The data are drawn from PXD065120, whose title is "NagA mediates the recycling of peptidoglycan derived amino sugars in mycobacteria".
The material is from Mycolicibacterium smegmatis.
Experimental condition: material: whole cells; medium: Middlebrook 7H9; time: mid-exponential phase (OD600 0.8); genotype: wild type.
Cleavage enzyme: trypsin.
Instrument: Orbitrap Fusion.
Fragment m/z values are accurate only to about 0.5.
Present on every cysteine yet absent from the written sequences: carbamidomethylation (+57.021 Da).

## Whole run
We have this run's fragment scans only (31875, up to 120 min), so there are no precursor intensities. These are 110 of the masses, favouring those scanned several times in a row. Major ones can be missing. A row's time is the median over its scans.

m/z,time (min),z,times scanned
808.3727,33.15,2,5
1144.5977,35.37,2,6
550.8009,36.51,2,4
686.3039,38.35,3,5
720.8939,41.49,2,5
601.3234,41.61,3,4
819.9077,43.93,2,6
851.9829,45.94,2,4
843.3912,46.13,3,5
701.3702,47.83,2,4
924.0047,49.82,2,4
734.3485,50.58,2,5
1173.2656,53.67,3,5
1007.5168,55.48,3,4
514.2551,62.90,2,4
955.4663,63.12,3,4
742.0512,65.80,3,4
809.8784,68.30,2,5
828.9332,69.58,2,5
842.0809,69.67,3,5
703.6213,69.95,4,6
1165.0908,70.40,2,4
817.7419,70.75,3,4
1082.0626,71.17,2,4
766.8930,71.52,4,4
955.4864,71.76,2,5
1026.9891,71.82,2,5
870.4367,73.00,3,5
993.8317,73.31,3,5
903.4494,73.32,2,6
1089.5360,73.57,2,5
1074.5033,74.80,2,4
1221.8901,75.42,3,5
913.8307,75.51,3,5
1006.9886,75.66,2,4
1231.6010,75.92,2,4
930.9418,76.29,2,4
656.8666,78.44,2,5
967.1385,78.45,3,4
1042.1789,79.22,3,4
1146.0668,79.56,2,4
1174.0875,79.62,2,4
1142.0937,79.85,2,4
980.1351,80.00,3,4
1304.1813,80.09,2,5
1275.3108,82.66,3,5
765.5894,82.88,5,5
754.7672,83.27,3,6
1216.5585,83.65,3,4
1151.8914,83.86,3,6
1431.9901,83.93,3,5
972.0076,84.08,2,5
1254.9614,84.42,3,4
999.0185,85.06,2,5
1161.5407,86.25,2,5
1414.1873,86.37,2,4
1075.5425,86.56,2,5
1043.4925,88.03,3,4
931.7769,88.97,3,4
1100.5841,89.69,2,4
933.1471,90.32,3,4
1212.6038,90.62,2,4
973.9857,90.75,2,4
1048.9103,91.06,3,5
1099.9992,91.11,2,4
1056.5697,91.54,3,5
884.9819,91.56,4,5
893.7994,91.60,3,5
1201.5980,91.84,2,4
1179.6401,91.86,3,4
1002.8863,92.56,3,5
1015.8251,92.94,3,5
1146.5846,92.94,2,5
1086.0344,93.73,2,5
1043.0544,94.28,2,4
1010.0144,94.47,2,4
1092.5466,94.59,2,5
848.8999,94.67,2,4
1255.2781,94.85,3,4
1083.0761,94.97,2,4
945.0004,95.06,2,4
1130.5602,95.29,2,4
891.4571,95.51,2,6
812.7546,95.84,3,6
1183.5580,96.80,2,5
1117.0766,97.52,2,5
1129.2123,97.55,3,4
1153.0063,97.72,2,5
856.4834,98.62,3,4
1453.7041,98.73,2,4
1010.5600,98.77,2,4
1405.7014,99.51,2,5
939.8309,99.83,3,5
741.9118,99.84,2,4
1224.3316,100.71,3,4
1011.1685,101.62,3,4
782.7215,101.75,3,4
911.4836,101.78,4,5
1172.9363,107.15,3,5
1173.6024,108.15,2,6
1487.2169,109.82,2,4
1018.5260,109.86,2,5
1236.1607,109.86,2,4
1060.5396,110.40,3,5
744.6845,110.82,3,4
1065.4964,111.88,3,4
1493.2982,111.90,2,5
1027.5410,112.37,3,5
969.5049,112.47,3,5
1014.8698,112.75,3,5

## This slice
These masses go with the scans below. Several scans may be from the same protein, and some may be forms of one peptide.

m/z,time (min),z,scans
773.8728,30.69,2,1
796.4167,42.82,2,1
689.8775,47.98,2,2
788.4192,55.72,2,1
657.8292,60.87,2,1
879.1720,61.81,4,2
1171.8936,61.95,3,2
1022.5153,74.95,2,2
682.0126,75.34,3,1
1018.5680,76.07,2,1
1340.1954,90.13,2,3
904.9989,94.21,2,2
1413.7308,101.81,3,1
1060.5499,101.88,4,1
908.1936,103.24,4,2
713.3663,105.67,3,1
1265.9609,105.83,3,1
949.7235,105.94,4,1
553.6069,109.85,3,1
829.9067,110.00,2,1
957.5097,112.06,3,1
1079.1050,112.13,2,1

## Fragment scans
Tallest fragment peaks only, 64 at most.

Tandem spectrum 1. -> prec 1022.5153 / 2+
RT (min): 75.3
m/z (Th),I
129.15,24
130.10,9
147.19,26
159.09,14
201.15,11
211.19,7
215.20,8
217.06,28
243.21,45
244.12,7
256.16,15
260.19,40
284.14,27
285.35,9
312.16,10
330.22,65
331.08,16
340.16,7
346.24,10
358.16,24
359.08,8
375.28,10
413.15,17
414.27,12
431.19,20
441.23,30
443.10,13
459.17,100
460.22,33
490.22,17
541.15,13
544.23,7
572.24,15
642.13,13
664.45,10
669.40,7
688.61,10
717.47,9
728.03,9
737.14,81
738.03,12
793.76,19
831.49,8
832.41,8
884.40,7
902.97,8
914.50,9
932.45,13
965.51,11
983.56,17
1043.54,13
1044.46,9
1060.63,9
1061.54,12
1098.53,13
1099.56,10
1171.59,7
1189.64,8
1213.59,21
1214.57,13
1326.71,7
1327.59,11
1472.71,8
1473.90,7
Assigned peaks: y1 +K (147.19), y2 +L (260.19), y3 +D (375.28), y4 +D (490.22), y6 +KV (717.47), y7 +N (831.49), y8 +T (932.45), y9 +Q (1060.63), y10 +E (1189.64), y11^2 +W (688.61), y12 +P (1472.71), y12^2 (737.14), b2 +TD (217.06), b3 +I (330.22), b4 +E (459.17), b5 +L (572.24), b6 +P (669.40), b10 (1213.59), b11 +N (1327.59), y1-H2O (129.15), y2-NH3 (243.21), y3-NH3 (358.16), y9-NH3 (1043.54), y10-H2O (1171.59), b3-H2O (312.16), b4-H2O (441.23), a4 (431.19), a5 (544.23), y8-H2O or y15^2 (914.50), Imm-W (159.09), y3-NH3+i (359.08), b4+i (460.22), y9-NH3+i (1044.46), b10+i (1214.57), y12+i (1473.90)
Interpretation: TDIELPWEQTNKVDDLK, firm, 99%
From: S-adenosylmethionine synthase (metK, A0QWT3)

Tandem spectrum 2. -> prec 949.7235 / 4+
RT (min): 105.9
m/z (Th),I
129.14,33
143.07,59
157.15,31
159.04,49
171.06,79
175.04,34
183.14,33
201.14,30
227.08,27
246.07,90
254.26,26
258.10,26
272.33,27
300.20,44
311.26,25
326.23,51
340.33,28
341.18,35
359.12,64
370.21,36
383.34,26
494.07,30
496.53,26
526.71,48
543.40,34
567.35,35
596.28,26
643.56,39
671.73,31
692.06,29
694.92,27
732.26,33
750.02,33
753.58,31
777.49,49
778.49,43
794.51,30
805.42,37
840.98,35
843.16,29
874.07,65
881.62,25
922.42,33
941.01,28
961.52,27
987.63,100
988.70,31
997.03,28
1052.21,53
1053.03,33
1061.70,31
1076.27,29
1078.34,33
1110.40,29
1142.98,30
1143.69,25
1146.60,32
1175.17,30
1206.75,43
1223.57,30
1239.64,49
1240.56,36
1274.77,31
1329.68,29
Assigned peaks: y1 +R (175.04), y3 +AH (383.34), y4 +L (496.53), y5 +A (567.35), y7 +PI (777.49), y9 +PL (987.63), y16^2 (874.07), y20^2 (1076.27), y22^2 +M(ox)F (1223.57), b7 (753.58), b9 +GA (881.62), a2 (159.04), y9+i (988.70)
Interpretation: ADPLDLQGAGDQGLM(ox)FGYAIGDTPELM(ox)PLPIALAHR, good, 90%
From: S-adenosylmethionine synthase (metK, A0QWT3)

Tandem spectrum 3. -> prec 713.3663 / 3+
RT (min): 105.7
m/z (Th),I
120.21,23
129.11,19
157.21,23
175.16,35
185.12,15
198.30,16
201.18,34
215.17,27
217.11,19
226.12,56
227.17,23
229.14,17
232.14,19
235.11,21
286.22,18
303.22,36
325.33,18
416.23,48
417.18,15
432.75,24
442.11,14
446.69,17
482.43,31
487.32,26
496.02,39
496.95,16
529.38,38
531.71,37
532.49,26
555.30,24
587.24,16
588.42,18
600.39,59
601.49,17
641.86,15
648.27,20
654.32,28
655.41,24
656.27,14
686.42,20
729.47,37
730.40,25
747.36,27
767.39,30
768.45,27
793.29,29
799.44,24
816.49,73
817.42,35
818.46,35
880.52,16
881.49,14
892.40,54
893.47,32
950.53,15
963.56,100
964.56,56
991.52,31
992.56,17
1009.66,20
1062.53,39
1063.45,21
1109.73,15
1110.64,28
Assigned peaks: y1 +R (175.16), y2 +G (232.14), y3 +A (303.22), y4 +L (416.23), y5 +L (529.38), y6 +A (600.39), y7 +E (729.47), y8 +S (816.49), y9 +F (963.56), y9^2 (482.43), b8 (793.29), b9 +V (892.40), b9^2 (446.69), b10 +V (991.52), b10^2 (496.02), b11 +A (1062.53), b11^2 (531.71), b12^2 +I (588.42), y1-H2O (157.21), y2-NH3 (215.17), y3-NH3 (286.22), y8-NH3 (799.44), b6-NH3 (648.27), b10-H2O^2 (487.32), a2 (217.11), Imm-F (120.21), y4+i (417.18), y6+i (601.49), y8+i (817.42), b9+i (893.47), y9+i (964.56), b10+i (992.56), b11+i (1063.45)
Interpretation: Q(deam)DPHGEAGVVAIFSEALLAGR, fair, 65%
From: UDP-glucose 4-epimerase (MSMEG_6142, A0R5C5), if the peptide is right

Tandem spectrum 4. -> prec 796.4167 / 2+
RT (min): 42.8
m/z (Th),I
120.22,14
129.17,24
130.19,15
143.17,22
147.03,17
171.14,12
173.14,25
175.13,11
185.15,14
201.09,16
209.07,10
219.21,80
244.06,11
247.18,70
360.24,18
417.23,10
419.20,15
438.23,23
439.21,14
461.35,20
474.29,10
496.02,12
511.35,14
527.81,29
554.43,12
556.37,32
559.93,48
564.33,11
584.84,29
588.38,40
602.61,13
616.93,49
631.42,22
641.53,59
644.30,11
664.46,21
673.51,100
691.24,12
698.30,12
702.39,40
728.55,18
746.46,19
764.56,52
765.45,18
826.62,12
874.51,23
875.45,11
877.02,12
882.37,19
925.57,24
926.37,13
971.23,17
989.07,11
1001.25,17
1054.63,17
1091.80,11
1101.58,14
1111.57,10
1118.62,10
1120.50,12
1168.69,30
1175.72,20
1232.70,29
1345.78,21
Assigned peaks: y1 +K (147.03), y4 +TGR (461.35), y6 +GL (631.42), y7 +A (702.39), y9 +GD (874.51), y10^2 +M(ox) (511.35), y11 +P (1118.62), y11^2 (559.93), y12 +G (1175.72), y12^2 (588.38), y13^2 +G (616.93), y14 +L (1345.78), y14^2 (673.51), b2 +FV (247.18), b4 +LG (417.23), b5 +G (474.29), y1-H2O (129.17), y5-H2O (556.37), y11-NH3 (1101.58), a2 (219.21), b3 or y3 (360.24), y13 or b13 (1232.70), y9+i (875.45)
Interpretation: FVLGGPM(ox)GDAGLTGRK, firm, 99%
From: S-adenosylmethionine synthase (metK, A0QWT3)

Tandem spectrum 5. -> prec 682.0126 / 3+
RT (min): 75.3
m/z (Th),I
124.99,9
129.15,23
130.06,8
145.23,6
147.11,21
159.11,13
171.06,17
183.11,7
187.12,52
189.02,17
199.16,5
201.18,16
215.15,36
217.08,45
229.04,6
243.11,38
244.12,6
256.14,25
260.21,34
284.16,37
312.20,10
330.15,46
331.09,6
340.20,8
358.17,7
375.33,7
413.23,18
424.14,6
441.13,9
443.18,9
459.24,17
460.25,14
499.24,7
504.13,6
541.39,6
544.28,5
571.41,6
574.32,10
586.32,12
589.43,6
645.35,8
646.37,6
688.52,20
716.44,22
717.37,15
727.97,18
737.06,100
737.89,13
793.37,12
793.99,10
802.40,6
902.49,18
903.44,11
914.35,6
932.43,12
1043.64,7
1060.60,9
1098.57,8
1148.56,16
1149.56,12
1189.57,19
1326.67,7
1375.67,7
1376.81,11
Same neutral mass as scan 1, at another charge and at about the same time. Shared peaks include that scan's y2, y3, y6, y8, y9, y10, y11^2 and y12^2.
Assigned peaks: y1 +K (147.11), y2 +L (260.21), y3 +D (375.33), y5 +VD (589.43), y6 +K (717.37), y8 +TN (932.43), y9 +Q (1060.60), y10 +E (1189.57), y11 +W (1375.67), y11^2 (688.52), y12^2 +P (737.06), y13^2 +L (793.37), b2 +TD (217.08), b3 +I (330.15), b4 +E (459.24), y1-H2O (129.15), y2-NH3 (243.11), y3-NH3 (358.17), y5-H2O (571.41), y10-H2O^2 (586.32), y12-H2O^2 (727.97), b2-H2O (199.16), b3-H2O (312.20), b4-H2O (441.13), a2 (189.02), a5 (544.28), Imm-W (159.11)
Interpretation: TDIELPWEQTNKVDDLK, firm, 99%
From: S-adenosylmethionine synthase (metK, A0QWT3)

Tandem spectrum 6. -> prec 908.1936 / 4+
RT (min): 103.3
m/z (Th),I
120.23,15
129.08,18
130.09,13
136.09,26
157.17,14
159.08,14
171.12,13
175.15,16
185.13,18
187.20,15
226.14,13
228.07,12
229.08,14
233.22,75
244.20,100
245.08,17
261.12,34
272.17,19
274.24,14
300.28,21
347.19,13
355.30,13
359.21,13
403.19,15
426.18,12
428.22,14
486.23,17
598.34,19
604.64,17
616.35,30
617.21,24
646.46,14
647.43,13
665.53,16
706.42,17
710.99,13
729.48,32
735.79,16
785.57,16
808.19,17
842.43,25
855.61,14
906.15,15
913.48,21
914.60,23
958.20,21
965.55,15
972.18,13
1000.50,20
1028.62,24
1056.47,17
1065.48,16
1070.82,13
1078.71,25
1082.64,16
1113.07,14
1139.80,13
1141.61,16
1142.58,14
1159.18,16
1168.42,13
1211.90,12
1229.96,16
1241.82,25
Assigned peaks: y2 +PK (244.20), y3 +D (359.21), y5 +EQ (616.35), y6 +L (729.48), y7 +L (842.43), y8 +A (913.48), y9 +D (1028.62), y10 +L (1141.61), b2 +LF (261.12), b6 (665.53), y1-H2O (129.08), y2-H2O (226.14), y5-H2O (598.34), a2 (233.22), Imm-F (120.23), y10+i (1142.58)
Interpretation: LFTSESVTEGHPDKICDAISDSVLDALLEQDPK, good, 90%
From: S-adenosylmethionine synthase (metK, A0QWT3)

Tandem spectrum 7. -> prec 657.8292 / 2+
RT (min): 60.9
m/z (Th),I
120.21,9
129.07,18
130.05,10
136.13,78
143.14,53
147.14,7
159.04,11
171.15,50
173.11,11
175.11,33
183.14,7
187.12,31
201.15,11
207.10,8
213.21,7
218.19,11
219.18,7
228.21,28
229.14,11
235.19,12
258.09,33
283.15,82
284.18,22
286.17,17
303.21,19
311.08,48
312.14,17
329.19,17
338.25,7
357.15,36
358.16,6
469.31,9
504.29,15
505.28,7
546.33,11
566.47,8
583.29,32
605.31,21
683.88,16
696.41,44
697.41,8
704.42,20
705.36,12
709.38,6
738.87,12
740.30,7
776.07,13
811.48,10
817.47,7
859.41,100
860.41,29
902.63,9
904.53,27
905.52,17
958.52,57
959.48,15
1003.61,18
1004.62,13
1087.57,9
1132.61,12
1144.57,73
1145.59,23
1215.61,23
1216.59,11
Assigned peaks: y1 +R (175.11), y2 +Y (338.25), y3 +M (469.31), y4 +N (583.29), y5 +L (696.41), y6 +Y (859.41), y7 +V (958.52), y8 +E (1087.57), y9 +G (1144.57), y10 +A (1215.61), b2 +VA (171.15), b3 +G (228.21), b4 +E (357.15), a2 (143.14), a4 (329.19), a7 (704.42), Imm-Y (136.13), b4+i (358.16), y5+i (697.41), y6+i (860.41), y9+i (1145.59), y10+i (1216.59)
Interpretation: VAGEVYLNMYR, firm, 99%
From: UDP-glucose 4-epimerase (MSMEG_6142, A0R5C5)

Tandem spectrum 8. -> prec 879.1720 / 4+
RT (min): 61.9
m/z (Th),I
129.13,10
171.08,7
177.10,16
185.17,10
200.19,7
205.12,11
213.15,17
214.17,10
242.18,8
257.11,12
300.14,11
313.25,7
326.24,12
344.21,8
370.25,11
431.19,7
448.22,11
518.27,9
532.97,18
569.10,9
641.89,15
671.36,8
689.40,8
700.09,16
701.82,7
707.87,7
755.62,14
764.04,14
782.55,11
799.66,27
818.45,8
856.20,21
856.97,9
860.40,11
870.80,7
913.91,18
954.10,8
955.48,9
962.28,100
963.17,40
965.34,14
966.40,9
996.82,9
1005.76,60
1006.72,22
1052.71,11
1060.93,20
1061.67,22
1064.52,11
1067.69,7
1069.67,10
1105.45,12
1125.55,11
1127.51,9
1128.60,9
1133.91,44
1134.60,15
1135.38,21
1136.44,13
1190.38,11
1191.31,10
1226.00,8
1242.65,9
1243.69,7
Assigned peaks: y6 (689.40), y7 +E (818.45), y8 +H (955.48), y10 +TA (1127.51), y11 +D (1242.65), y13^2 +GV (700.09), y14^2 +Q (764.04), y15^2 +A (799.66), y16^2 +I (856.20), y17^2 +D (913.91), y18^2 +P (962.28), y18^3 (641.89), y19^2 +S (1005.76), y20^2 +Q (1069.67), y21^2 +A (1105.45), y22^2 +G (1133.91), y23^2 +I (1190.38), y24^2 +A (1226.00), b2 +GF (205.12), b5 +DGA (448.22), b10 (965.34), b11 +V (1064.52), b12 +A (1135.38), y1-H2O (129.13), b5-NH3 (431.19), a2 (177.10), y6-H2O or y12^2 (671.36), b10+i (966.40), b12+i (1136.44), y11+i (1243.69)
Interpretation: GFDGASCGVNVAIGAQSPDIAQGVDTAHETRVEGK, firm, 99%
From: S-adenosylmethionine synthase (metK, A0QWT3)

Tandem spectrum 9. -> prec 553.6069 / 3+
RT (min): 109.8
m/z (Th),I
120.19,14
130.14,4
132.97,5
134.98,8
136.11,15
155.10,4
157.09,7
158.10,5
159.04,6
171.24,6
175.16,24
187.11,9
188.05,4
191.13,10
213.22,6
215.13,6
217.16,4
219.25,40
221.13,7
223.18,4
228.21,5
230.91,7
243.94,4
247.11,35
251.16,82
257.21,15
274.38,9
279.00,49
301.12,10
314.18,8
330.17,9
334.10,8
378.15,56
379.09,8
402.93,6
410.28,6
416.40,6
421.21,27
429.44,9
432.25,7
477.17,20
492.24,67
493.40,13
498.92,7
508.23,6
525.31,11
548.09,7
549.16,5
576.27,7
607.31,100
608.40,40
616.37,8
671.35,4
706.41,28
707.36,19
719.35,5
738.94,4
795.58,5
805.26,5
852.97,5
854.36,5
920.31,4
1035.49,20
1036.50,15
Assigned peaks: y1 +R (175.16), y3 +FV (421.21), y4 +A (492.24), y4^2 (247.11), y5 +D (607.31), y6 +V (706.41), y9 +DDV (1035.49), b2 +DY (279.00), b3 +V (378.15), b4 +F (525.31), b7 +VDD (854.36), b8^2 +V (477.17), y1-H2O (157.09), y2-NH3 (257.21), a2 (251.16), Imm-F (120.19), Imm-Y (136.11), b3+i (379.09), y4+i (493.40), y5+i (608.40), y9+i (1036.50)
Interpretation: DYVFVDDVVDAFVR, firm, 99%
From: UDP-glucose 4-epimerase (MSMEG_6142, A0R5C5)

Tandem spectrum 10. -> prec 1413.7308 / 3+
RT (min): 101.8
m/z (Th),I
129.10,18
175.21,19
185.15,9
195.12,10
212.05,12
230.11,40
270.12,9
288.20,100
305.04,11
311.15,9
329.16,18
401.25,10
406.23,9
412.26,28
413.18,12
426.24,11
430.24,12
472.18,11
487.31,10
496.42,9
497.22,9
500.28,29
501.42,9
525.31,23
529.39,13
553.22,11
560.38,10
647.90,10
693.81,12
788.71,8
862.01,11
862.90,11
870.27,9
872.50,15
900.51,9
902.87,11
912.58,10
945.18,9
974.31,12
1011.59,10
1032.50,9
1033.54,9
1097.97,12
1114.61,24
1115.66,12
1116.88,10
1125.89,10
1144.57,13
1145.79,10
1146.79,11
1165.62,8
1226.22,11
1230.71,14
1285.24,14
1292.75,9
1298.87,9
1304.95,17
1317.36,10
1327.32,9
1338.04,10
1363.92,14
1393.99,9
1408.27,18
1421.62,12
Assigned peaks: y1 +R (175.21), y2 +I (288.20), y4 +PD (500.28), y8 (872.50), y10 +LE (1114.61), y16^2 (862.01), y23^2 (1226.22), b2 +TQ (230.11), b3 +V (329.16), b4 +T (430.24), b21^2 (1144.57), b2-H2O (212.05), b3-H2O (311.15), b4-H2O (412.26), b5-H2O (525.31), y4+i (501.42), y10+i (1115.66)
Interpretation: TQVTIQYDGTTPVRLDTVVLSTQHADGIDLEGTLTPDIR, good, 90%
From: S-adenosylmethionine synthase (metK, A0QWT3)

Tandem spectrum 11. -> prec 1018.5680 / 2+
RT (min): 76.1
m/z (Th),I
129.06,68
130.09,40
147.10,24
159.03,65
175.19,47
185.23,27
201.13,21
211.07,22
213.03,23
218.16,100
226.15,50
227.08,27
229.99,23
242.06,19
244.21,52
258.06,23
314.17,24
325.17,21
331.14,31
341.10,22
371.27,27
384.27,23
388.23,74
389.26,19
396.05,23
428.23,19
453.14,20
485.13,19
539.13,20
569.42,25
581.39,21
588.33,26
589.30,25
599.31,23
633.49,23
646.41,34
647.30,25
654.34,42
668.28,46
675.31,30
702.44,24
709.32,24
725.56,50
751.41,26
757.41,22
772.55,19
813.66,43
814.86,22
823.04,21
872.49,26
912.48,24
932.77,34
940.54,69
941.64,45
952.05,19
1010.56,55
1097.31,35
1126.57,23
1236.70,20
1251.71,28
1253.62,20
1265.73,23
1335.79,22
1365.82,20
Assigned peaks: y1 +K (147.10), y2 +A (218.16), y3 +I (331.14), y4 +G (388.23), y6 +AE (588.33), y8 +AL (772.55), b5 (569.42), b8 +GWQ (940.54), b12 (1335.79), b12^2 (668.28), y1-H2O (129.06), y2-NH3 (201.13), y3-NH3 (314.17), y4-NH3 (371.27), b2-NH3 (211.07), a4 (428.23), a8 (912.48), a11 (1236.70), Imm-W (159.03), y4+i (389.26), b8+i (941.64)
Interpretation: AREVLGWQPQVALAEGIAK, firm, 99%
From: UDP-glucose 4-epimerase (MSMEG_6142, A0R5C5)

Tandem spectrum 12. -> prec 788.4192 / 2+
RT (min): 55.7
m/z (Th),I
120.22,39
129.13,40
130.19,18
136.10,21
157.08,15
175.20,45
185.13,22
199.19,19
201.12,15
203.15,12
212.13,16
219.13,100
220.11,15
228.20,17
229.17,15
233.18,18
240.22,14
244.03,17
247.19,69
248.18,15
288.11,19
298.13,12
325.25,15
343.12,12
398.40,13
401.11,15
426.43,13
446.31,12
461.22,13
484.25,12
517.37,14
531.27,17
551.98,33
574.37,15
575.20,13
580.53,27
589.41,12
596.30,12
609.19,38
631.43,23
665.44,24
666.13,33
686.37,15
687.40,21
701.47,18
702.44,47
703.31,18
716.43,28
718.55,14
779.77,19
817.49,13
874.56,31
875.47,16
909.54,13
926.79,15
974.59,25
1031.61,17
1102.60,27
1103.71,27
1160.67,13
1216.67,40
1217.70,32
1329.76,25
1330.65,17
Against scan 4, this peptide measures about 15.99 Da lighter. Shared peaks include scan 4's b2, y4, y6 and y9. Moved by the same mass, divided by the ion's charge: that scan's y11 to 1102.60, y11^2 to 551.98, y12^2 to 580.53, y13^2 to 609.19, y14 to 1329.76.
Assigned peaks: y4 (461.22), y5 +L (574.37), y6 +G (631.43), y8 +DA (817.49), y9 +G (874.56), y11 +PM (1102.60), y11^2 (551.98), y12^2 +G (580.53), y13 +G (1216.67), y13^2 (609.19), y14 +L (1329.76), y14^2 (665.44), b2 +FV (247.19), y1-H2O (129.13), a2 (219.13), a5 (446.31), y7 or b7 (702.44), y9+i (875.47), y13+i (1217.70), y14+i (1330.65)
Interpretation: FVLGGPMGDAGLTGRK, firm, 99%
From: S-adenosylmethionine synthase (metK, A0QWT3)

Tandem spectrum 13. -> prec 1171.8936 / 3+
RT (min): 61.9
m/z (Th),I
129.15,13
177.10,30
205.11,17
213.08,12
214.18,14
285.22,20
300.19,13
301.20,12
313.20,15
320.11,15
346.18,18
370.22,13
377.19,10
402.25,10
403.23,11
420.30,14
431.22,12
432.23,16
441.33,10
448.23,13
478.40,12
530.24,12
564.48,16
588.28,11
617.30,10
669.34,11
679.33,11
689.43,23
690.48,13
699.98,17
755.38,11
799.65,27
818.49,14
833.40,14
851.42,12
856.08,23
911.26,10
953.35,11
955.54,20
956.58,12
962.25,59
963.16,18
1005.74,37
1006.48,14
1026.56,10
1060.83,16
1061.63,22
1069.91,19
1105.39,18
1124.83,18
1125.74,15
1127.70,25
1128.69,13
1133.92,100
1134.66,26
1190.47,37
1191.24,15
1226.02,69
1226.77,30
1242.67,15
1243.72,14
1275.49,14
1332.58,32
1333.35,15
The same neutral mass as scan 8, in a different charge state and at about the same time. The peaks in common include scan 8's y15^2, y16^2, y18^2, y19^2, y21^2, y22^2, y23^2 and y24^2.
Assigned peaks: y4 (432.23), y5 +R (588.28), y6 +T (689.43), y7 +E (818.49), y8 +H (955.54), y8^2 (478.40), y9 +A (1026.56), y10^2 +T (564.48), y11 +D (1242.67), y13^2 +GV (699.98), y15^2 +AQ (799.65), y16^2 +I (856.08), y18^2 +PD (962.25), y19^2 +S (1005.74), y21^2 +AQ (1105.39), y22^2 +G (1133.92), y23^2 +I (1190.47), y24^2 +A (1226.02), y25^2 +V (1275.49), y26^2 +N (1332.58), b2 +GF (205.11), b3 +D (320.11), b4 +G (377.19), b5 +A (448.23), b9 (851.42), y1-H2O (129.15), b9-H2O (833.40), a2 (177.10), y10 or b24-H2O^2 (1127.70), y6+i (690.48), y8+i (956.58), y11+i (1243.72)
Interpretation: GFDGASCGVNVAIGAQSPDIAQGVDTAHETRVEGK, firm, 99%
From: S-adenosylmethionine synthase (metK, A0QWT3)

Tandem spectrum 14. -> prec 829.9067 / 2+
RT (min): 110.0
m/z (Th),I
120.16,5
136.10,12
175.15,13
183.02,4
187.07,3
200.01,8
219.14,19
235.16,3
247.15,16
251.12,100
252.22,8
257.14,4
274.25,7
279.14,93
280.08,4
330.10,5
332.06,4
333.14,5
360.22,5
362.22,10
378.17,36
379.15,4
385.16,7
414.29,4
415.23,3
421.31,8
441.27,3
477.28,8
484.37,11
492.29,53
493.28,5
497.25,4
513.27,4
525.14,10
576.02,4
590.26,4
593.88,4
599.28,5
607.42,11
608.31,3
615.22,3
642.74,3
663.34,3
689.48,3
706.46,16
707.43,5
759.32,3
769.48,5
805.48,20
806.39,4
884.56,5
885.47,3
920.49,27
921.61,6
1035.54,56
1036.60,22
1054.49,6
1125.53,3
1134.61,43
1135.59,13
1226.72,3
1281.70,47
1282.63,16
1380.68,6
Same neutral mass as scan 9, at another charge and at about the same time. The peaks in common include scan 9's b3, b4, y1, y3, y4, y5, y6 and y9.
Assigned peaks: y1 +R (175.15), y2 +V (274.25), y3 +F (421.31), y4 +A (492.29), y5 +D (607.42), y6 +V (706.46), y7 +V (805.48), y8 +D (920.49), y9 +D (1035.54), y10 +V (1134.61), y11 +F (1281.70), y12 +V (1380.68), b2 +DY (279.14), b3 +V (378.17), b4 +F (525.14), y2-NH3 (257.14), y5-NH3 (590.26), y6-NH3 (689.48), b3-H2O (360.22), a2 (251.12), a4 (497.25), Imm-F (120.16), Imm-Y (136.10), b3+i (379.15), y4+i (493.28), y5+i (608.31), y6+i (707.43), y7+i (806.39), y8+i (921.61), y9+i (1036.60), y10+i (1135.59), y11+i (1282.63)
Interpretation: DYVFVDDVVDAFVR, firm, 99%
From: UDP-glucose 4-epimerase (MSMEG_6142, A0R5C5)

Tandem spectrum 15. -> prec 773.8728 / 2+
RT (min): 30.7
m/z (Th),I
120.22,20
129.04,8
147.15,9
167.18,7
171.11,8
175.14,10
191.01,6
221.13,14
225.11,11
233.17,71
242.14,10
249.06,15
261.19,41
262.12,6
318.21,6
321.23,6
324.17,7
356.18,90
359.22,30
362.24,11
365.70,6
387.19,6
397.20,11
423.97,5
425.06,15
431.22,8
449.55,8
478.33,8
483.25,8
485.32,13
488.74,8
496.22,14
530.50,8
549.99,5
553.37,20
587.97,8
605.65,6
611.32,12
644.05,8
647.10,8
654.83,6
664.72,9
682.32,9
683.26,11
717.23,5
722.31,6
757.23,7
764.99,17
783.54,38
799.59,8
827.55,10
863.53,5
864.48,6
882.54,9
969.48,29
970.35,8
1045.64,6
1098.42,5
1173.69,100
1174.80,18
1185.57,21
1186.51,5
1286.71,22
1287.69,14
Assigned peaks: y1 +K (147.15), y2 +D (262.12), y3 +P (359.22), y4 +H (496.22), y5 +G (553.37), y6 +E (682.32), y7 +T (783.54), y8 +V (882.54), y9 +S (969.48), y9^2 (485.32), y10 +E (1098.42), y10^2 (549.99), y11 +S (1185.57), y12 +T (1286.71), y12^2 (644.05), b2 +LF (261.19), b3 +T (362.24), y1-H2O (129.04), y4-H2O (478.33), y8-H2O (864.48), b4-H2O (431.22), a2 (233.17), precursor-H2O^2 (764.99), Imm-F (120.22), y9+i (970.35), y11+i (1186.51), y12+i (1287.69)
Interpretation: LFTSESVTEGHPDK, firm, 99%
From: S-adenosylmethionine synthase (metK, A0QWT3)

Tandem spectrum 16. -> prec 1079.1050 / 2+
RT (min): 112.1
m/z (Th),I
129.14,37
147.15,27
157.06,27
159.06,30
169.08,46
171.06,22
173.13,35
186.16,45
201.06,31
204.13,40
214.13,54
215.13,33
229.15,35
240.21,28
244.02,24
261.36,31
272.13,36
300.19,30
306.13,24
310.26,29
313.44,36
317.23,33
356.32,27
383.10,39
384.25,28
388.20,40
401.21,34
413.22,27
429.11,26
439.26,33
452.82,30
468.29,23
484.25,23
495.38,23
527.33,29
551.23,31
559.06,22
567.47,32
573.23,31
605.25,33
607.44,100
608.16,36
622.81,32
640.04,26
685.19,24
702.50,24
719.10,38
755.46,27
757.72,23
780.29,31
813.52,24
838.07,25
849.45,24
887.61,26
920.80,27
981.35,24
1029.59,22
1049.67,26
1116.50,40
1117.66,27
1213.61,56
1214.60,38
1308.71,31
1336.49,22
Assigned peaks: y1 +K (147.15), y2 +G (204.13), y3 +I (317.23), y4 +A (388.20), y5 +Y (551.23), y8 +QVA (849.45), y17^2 (887.61), b2 +NV (214.13), b4 +VA (384.25), b13 (1308.71), b14^2 +Q (719.10), y1-H2O (129.14), b6-NH3 (495.38), b7-H2O (607.44), a2 (186.16), a4 (356.32), a6 (484.25)
Interpretation: NVVAAGLAERVEVQVAYAIGK, firm, 99%
From: S-adenosylmethionine synthase (metK, A0QWT3)

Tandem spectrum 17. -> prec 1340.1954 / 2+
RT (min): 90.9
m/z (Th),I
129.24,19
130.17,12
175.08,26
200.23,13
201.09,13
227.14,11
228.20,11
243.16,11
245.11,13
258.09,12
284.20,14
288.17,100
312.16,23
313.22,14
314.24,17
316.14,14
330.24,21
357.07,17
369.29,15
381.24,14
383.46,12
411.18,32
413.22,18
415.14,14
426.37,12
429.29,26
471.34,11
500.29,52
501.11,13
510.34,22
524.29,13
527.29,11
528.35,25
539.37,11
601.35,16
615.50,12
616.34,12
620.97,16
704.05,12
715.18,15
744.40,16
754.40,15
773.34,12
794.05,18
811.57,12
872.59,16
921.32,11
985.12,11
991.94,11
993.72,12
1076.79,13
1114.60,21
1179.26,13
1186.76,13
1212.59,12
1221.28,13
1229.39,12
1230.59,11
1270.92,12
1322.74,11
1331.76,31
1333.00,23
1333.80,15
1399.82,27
Relative to scan 10, the neutral mass is about 1559.79 Da lighter. Shared peaks include scan 10's y1, y2, y4, y8 and y10.
Assigned peaks: y1 +R (175.08), y2 +I (288.17), y4 +PD (500.29), y5 +T (601.35), y8 +GTL (872.59), y10 +LE (1114.60), y13 +GID (1399.82), b3 +LDT (330.24), b4 +V (429.29), b5 +V (528.35), b3-H2O (312.16), b4-H2O (411.18), b5-H2O (510.34), b8-H2O (811.57), y4+i (501.11)
Interpretation: LDTVVLSTQHADGIDLEGTLTPDIR, good, 90%
From: S-adenosylmethionine synthase (metK, A0QWT3)

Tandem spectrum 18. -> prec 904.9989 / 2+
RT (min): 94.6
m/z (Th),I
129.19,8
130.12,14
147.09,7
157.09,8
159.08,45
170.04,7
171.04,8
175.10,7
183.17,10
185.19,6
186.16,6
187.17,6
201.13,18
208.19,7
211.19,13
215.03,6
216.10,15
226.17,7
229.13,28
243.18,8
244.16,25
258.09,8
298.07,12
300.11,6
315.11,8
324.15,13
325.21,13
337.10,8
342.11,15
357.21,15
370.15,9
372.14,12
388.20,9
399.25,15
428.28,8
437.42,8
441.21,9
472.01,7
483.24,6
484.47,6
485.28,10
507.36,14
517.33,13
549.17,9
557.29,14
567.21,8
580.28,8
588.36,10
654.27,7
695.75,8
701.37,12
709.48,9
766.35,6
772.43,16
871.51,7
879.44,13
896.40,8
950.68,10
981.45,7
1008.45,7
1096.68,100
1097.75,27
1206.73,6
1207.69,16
Relative to scan 11, this peptide measures about 227.14 Da lighter. Recurring here: scan 11's y1, y4, y6 and y8. Shifted by that mass: scan 11's b5 to 342.11 (b3 here).
Assigned peaks: y1 +K (147.09), y4 +GIA (388.20), y5 +E (517.33), y6 +A (588.36), y7 +L (701.37), y8 +A (772.43), y9 +V (871.51), y11 +PQ (1096.68), y11^2 (549.17), b2 +EV (229.13), b3 +L (342.11), b4 +G (399.25), y1-H2O (129.19), y1-NH3 (130.12), y12-H2O (1206.73), y12-NH3 (1207.69), b2-H2O (211.19), b3-H2O (324.15), b3-NH3 (325.21), b5-H2O (567.21), a5 (557.29), a2 or y2-NH3 (201.13), Imm-W (159.08), y11+i (1097.75)
Interpretation: EVLGWQPQVALAEGIAK, firm, 99%
From: UDP-glucose 4-epimerase (MSMEG_6142, A0R5C5)

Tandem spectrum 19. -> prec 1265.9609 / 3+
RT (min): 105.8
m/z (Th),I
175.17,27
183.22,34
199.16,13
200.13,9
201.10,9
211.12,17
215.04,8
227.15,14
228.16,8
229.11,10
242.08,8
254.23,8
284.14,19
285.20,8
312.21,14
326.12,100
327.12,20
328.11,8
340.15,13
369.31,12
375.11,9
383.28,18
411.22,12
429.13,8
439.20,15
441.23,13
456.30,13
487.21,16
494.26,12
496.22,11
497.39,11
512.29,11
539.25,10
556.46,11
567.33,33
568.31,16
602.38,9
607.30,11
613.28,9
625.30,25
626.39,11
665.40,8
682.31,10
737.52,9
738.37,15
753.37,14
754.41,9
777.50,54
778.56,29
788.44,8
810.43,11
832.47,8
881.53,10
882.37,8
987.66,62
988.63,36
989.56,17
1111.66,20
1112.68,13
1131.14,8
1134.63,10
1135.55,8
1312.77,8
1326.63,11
Same neutral mass as scan 2, in a different charge state and at about the same time. Shared peaks include scan 2's b7, b9, y1, y3, y4, y5, y7 and y9.
Assigned peaks: y1 +R (175.17), y2 +H (312.21), y3 +A (383.28), y4 +L (496.22), y5 +A (567.33), y7 +PI (777.50), y9 +PL (987.66), y10 +M(ox) (1134.63), y13^2 +PEL (737.52), b3 +ADP (284.14), b5 +LD (512.29), b6 +L (625.30), b7 +Q (753.37), b8 +G (810.43), b9 +A (881.53), b22^2 (1111.66), b6-H2O (607.30), b5-H2O or y9^2 (494.26), y5+i (568.31), b6+i (626.39), y7+i (778.56), y9+i (988.63), y10+i (1135.55)
Interpretation: ADPLDLQGAGDQGLM(ox)FGYAIGDTPELM(ox)PLPIALAHR, good, 90%
From: S-adenosylmethionine synthase (metK, A0QWT3)

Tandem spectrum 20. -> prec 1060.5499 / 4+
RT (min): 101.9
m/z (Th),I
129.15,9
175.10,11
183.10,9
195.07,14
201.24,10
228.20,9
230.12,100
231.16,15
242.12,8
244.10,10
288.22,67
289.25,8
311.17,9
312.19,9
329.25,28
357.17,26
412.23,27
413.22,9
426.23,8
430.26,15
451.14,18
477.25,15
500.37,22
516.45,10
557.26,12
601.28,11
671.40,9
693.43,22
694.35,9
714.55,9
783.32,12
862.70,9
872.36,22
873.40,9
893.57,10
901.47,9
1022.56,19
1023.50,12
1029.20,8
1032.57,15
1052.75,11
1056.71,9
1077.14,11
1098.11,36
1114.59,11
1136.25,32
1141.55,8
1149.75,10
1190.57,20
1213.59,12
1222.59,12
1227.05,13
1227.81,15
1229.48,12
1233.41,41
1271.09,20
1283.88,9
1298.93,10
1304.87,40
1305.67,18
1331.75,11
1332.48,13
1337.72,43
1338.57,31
Same neutral mass as scan 10, at another charge and at about the same time. The peaks in common include scan 10's b2, b3, b4, y1, y2, y4, y8 and y10.
Assigned peaks: y1 +R (175.10), y2 +I (288.22), y4 +PD (500.37), y5 +T (601.28), y6 +L (714.55), y8 +GT (872.36), y10 +LE (1114.59), y24^2 (1283.88), y34^3 (1233.41), y37^3 +VTI (1337.72), b2 +TQ (230.12), b3 +V (329.25), b4 +T (430.26), b6 +IQ (671.40), b3-H2O (311.17), b3-NH3 (312.19), b4-H2O (412.23), b11-H2O or y33^3 (1190.57), y8+i (873.40)
Interpretation: TQVTIQYDGTTPVRLDTVVLSTQHADGIDLEGTLTPDIR, good, 90%
From: S-adenosylmethionine synthase (metK, A0QWT3)

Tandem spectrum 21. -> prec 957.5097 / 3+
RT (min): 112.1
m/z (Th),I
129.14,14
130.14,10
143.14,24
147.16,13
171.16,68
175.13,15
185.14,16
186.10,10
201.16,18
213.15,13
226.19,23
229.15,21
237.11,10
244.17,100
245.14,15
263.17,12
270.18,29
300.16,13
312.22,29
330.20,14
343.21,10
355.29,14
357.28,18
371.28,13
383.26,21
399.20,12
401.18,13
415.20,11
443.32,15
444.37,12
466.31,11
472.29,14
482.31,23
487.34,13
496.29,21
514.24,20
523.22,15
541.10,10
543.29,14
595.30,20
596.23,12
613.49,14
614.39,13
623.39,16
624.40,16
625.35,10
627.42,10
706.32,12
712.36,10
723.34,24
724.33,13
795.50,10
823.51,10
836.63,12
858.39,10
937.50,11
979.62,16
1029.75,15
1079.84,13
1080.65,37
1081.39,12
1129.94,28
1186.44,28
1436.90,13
Assigned peaks: y1 +K (147.16), y2 +P (244.17), y3 +I (357.28), y4 +D (472.29), y5 +A (543.29), y6 +Y (706.32), y9 +TTA (979.62), y10 +T (1080.65), y14 (1436.90), y20^2 (1029.75), y22^2 +VT (1129.94), y23^2 +L (1186.44), b2 +VA (171.16), b3 +V (270.18), b4 +E (399.20), b6 +TL (613.49), b7 +V (712.36), y1-H2O (129.14), y2-H2O (226.19), b5-H2O (482.31), b6-H2O (595.30), b8-H2O (795.50), b19-H2O^2 (937.50), a2 (143.14), a4 (371.28)
Interpretation: VAVETLVTTGQVHVAGEVTTTAYADIPK, firm, 99%
From: S-adenosylmethionine synthase (metK, A0QWT3)

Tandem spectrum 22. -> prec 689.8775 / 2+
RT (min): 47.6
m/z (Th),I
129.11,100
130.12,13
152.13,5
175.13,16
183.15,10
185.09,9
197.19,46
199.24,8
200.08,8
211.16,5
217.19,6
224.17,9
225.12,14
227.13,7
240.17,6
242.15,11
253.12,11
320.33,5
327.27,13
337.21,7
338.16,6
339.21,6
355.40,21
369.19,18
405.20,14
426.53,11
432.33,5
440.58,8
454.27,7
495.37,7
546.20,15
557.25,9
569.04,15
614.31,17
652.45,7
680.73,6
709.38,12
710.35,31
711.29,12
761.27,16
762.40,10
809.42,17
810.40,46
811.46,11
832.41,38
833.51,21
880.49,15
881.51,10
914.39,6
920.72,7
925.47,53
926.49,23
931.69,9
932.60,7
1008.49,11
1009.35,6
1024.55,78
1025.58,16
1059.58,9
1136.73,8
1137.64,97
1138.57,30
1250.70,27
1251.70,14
Assigned peaks: y1 +R (175.13), y3 +WA (432.33), y5 +GG (546.20), y6 +Y (709.38), y7 +T (810.40), y8 +D (925.47), y9 +V (1024.55), y10 +I (1137.64), y11 +I (1250.70), b2 +KI (242.15), b2-H2O (224.17), b2-NH3 (225.12), b3-H2O (337.21), b6-H2O (652.45), a3 (327.27), b3 or y6^2 (355.40), y7+i (811.46), y8+i (926.49), y9+i (1025.58), y10+i (1138.57), y11+i (1251.70)
Interpretation: KIIVDTYGGWAR, firm, 99%
From: S-adenosylmethionine synthase (metK, A0QWT3)

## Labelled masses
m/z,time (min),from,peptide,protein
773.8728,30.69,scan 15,LFTSESVTEGHPDK,metK
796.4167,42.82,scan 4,FVLGGPM(ox)GDAGLTGRK,metK
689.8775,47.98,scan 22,KIIVDTYGGWAR,metK
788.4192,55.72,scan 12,FVLGGPMGDAGLTGRK,metK
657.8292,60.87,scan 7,VAGEVYLNMYR,MSMEG_6142
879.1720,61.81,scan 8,GFDGASCGVNVAIGAQSPDIAQGVDTAHETRVEGK,metK
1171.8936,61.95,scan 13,GFDGASCGVNVAIGAQSPDIAQGVDTAHETRVEGK,metK
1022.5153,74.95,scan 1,TDIELPWEQTNKVDDLK,metK
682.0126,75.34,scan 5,TDIELPWEQTNKVDDLK,metK
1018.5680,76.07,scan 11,AREVLGWQPQVALAEGIAK,MSMEG_6142
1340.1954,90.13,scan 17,LDTVVLSTQHADGIDLEGTLTPDIR,metK
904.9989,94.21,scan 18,EVLGWQPQVALAEGIAK,MSMEG_6142
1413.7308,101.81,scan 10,TQVTIQYDGTTPVRLDTVVLSTQHADGIDLEGTLTPDIR,metK
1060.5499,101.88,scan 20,TQVTIQYDGTTPVRLDTVVLSTQHADGIDLEGTLTPDIR,metK
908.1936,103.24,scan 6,LFTSESVTEGHPDKICDAISDSVLDALLEQDPK,metK
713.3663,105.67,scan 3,Q(deam)DPHGEAGVVAIFSEALLAGR (uncertain),"MSMEG_6142, if the peptide is right"
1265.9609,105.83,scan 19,ADPLDLQGAGDQGLM(ox)FGYAIGDTPELM(ox)PLPIALAHR,metK
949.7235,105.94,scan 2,ADPLDLQGAGDQGLM(ox)FGYAIGDTPELM(ox)PLPIALAHR,metK
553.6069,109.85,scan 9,DYVFVDDVVDAFVR,MSMEG_6142
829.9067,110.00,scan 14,DYVFVDDVVDAFVR,MSMEG_6142
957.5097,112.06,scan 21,VAVETLVTTGQVHVAGEVTTTAYADIPK,metK
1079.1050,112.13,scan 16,NVVAAGLAERVEVQVAYAIGK,metK

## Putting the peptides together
- Scans 1, 2, 4, 5, 6, 8, 10, 12, 13, 15, 16, 17, 19, 20, 21 and 22: 11 peptides of S-adenosylmethionine synthase (metK, A0QWT3). These scans cover residues 6-38, 41-68, 85-155, 178-216, 247-273, 301-321 and 380-396 of its 399 residues.
- Scans 7, 9, 11, 14 and 18: 4 peptides of UDP-glucose 4-epimerase (MSMEG_6142, A0R5C5). These scans cover residues 151-161, 214-227 and 285-303 of its 313 residues. Scan 3 may belong here too.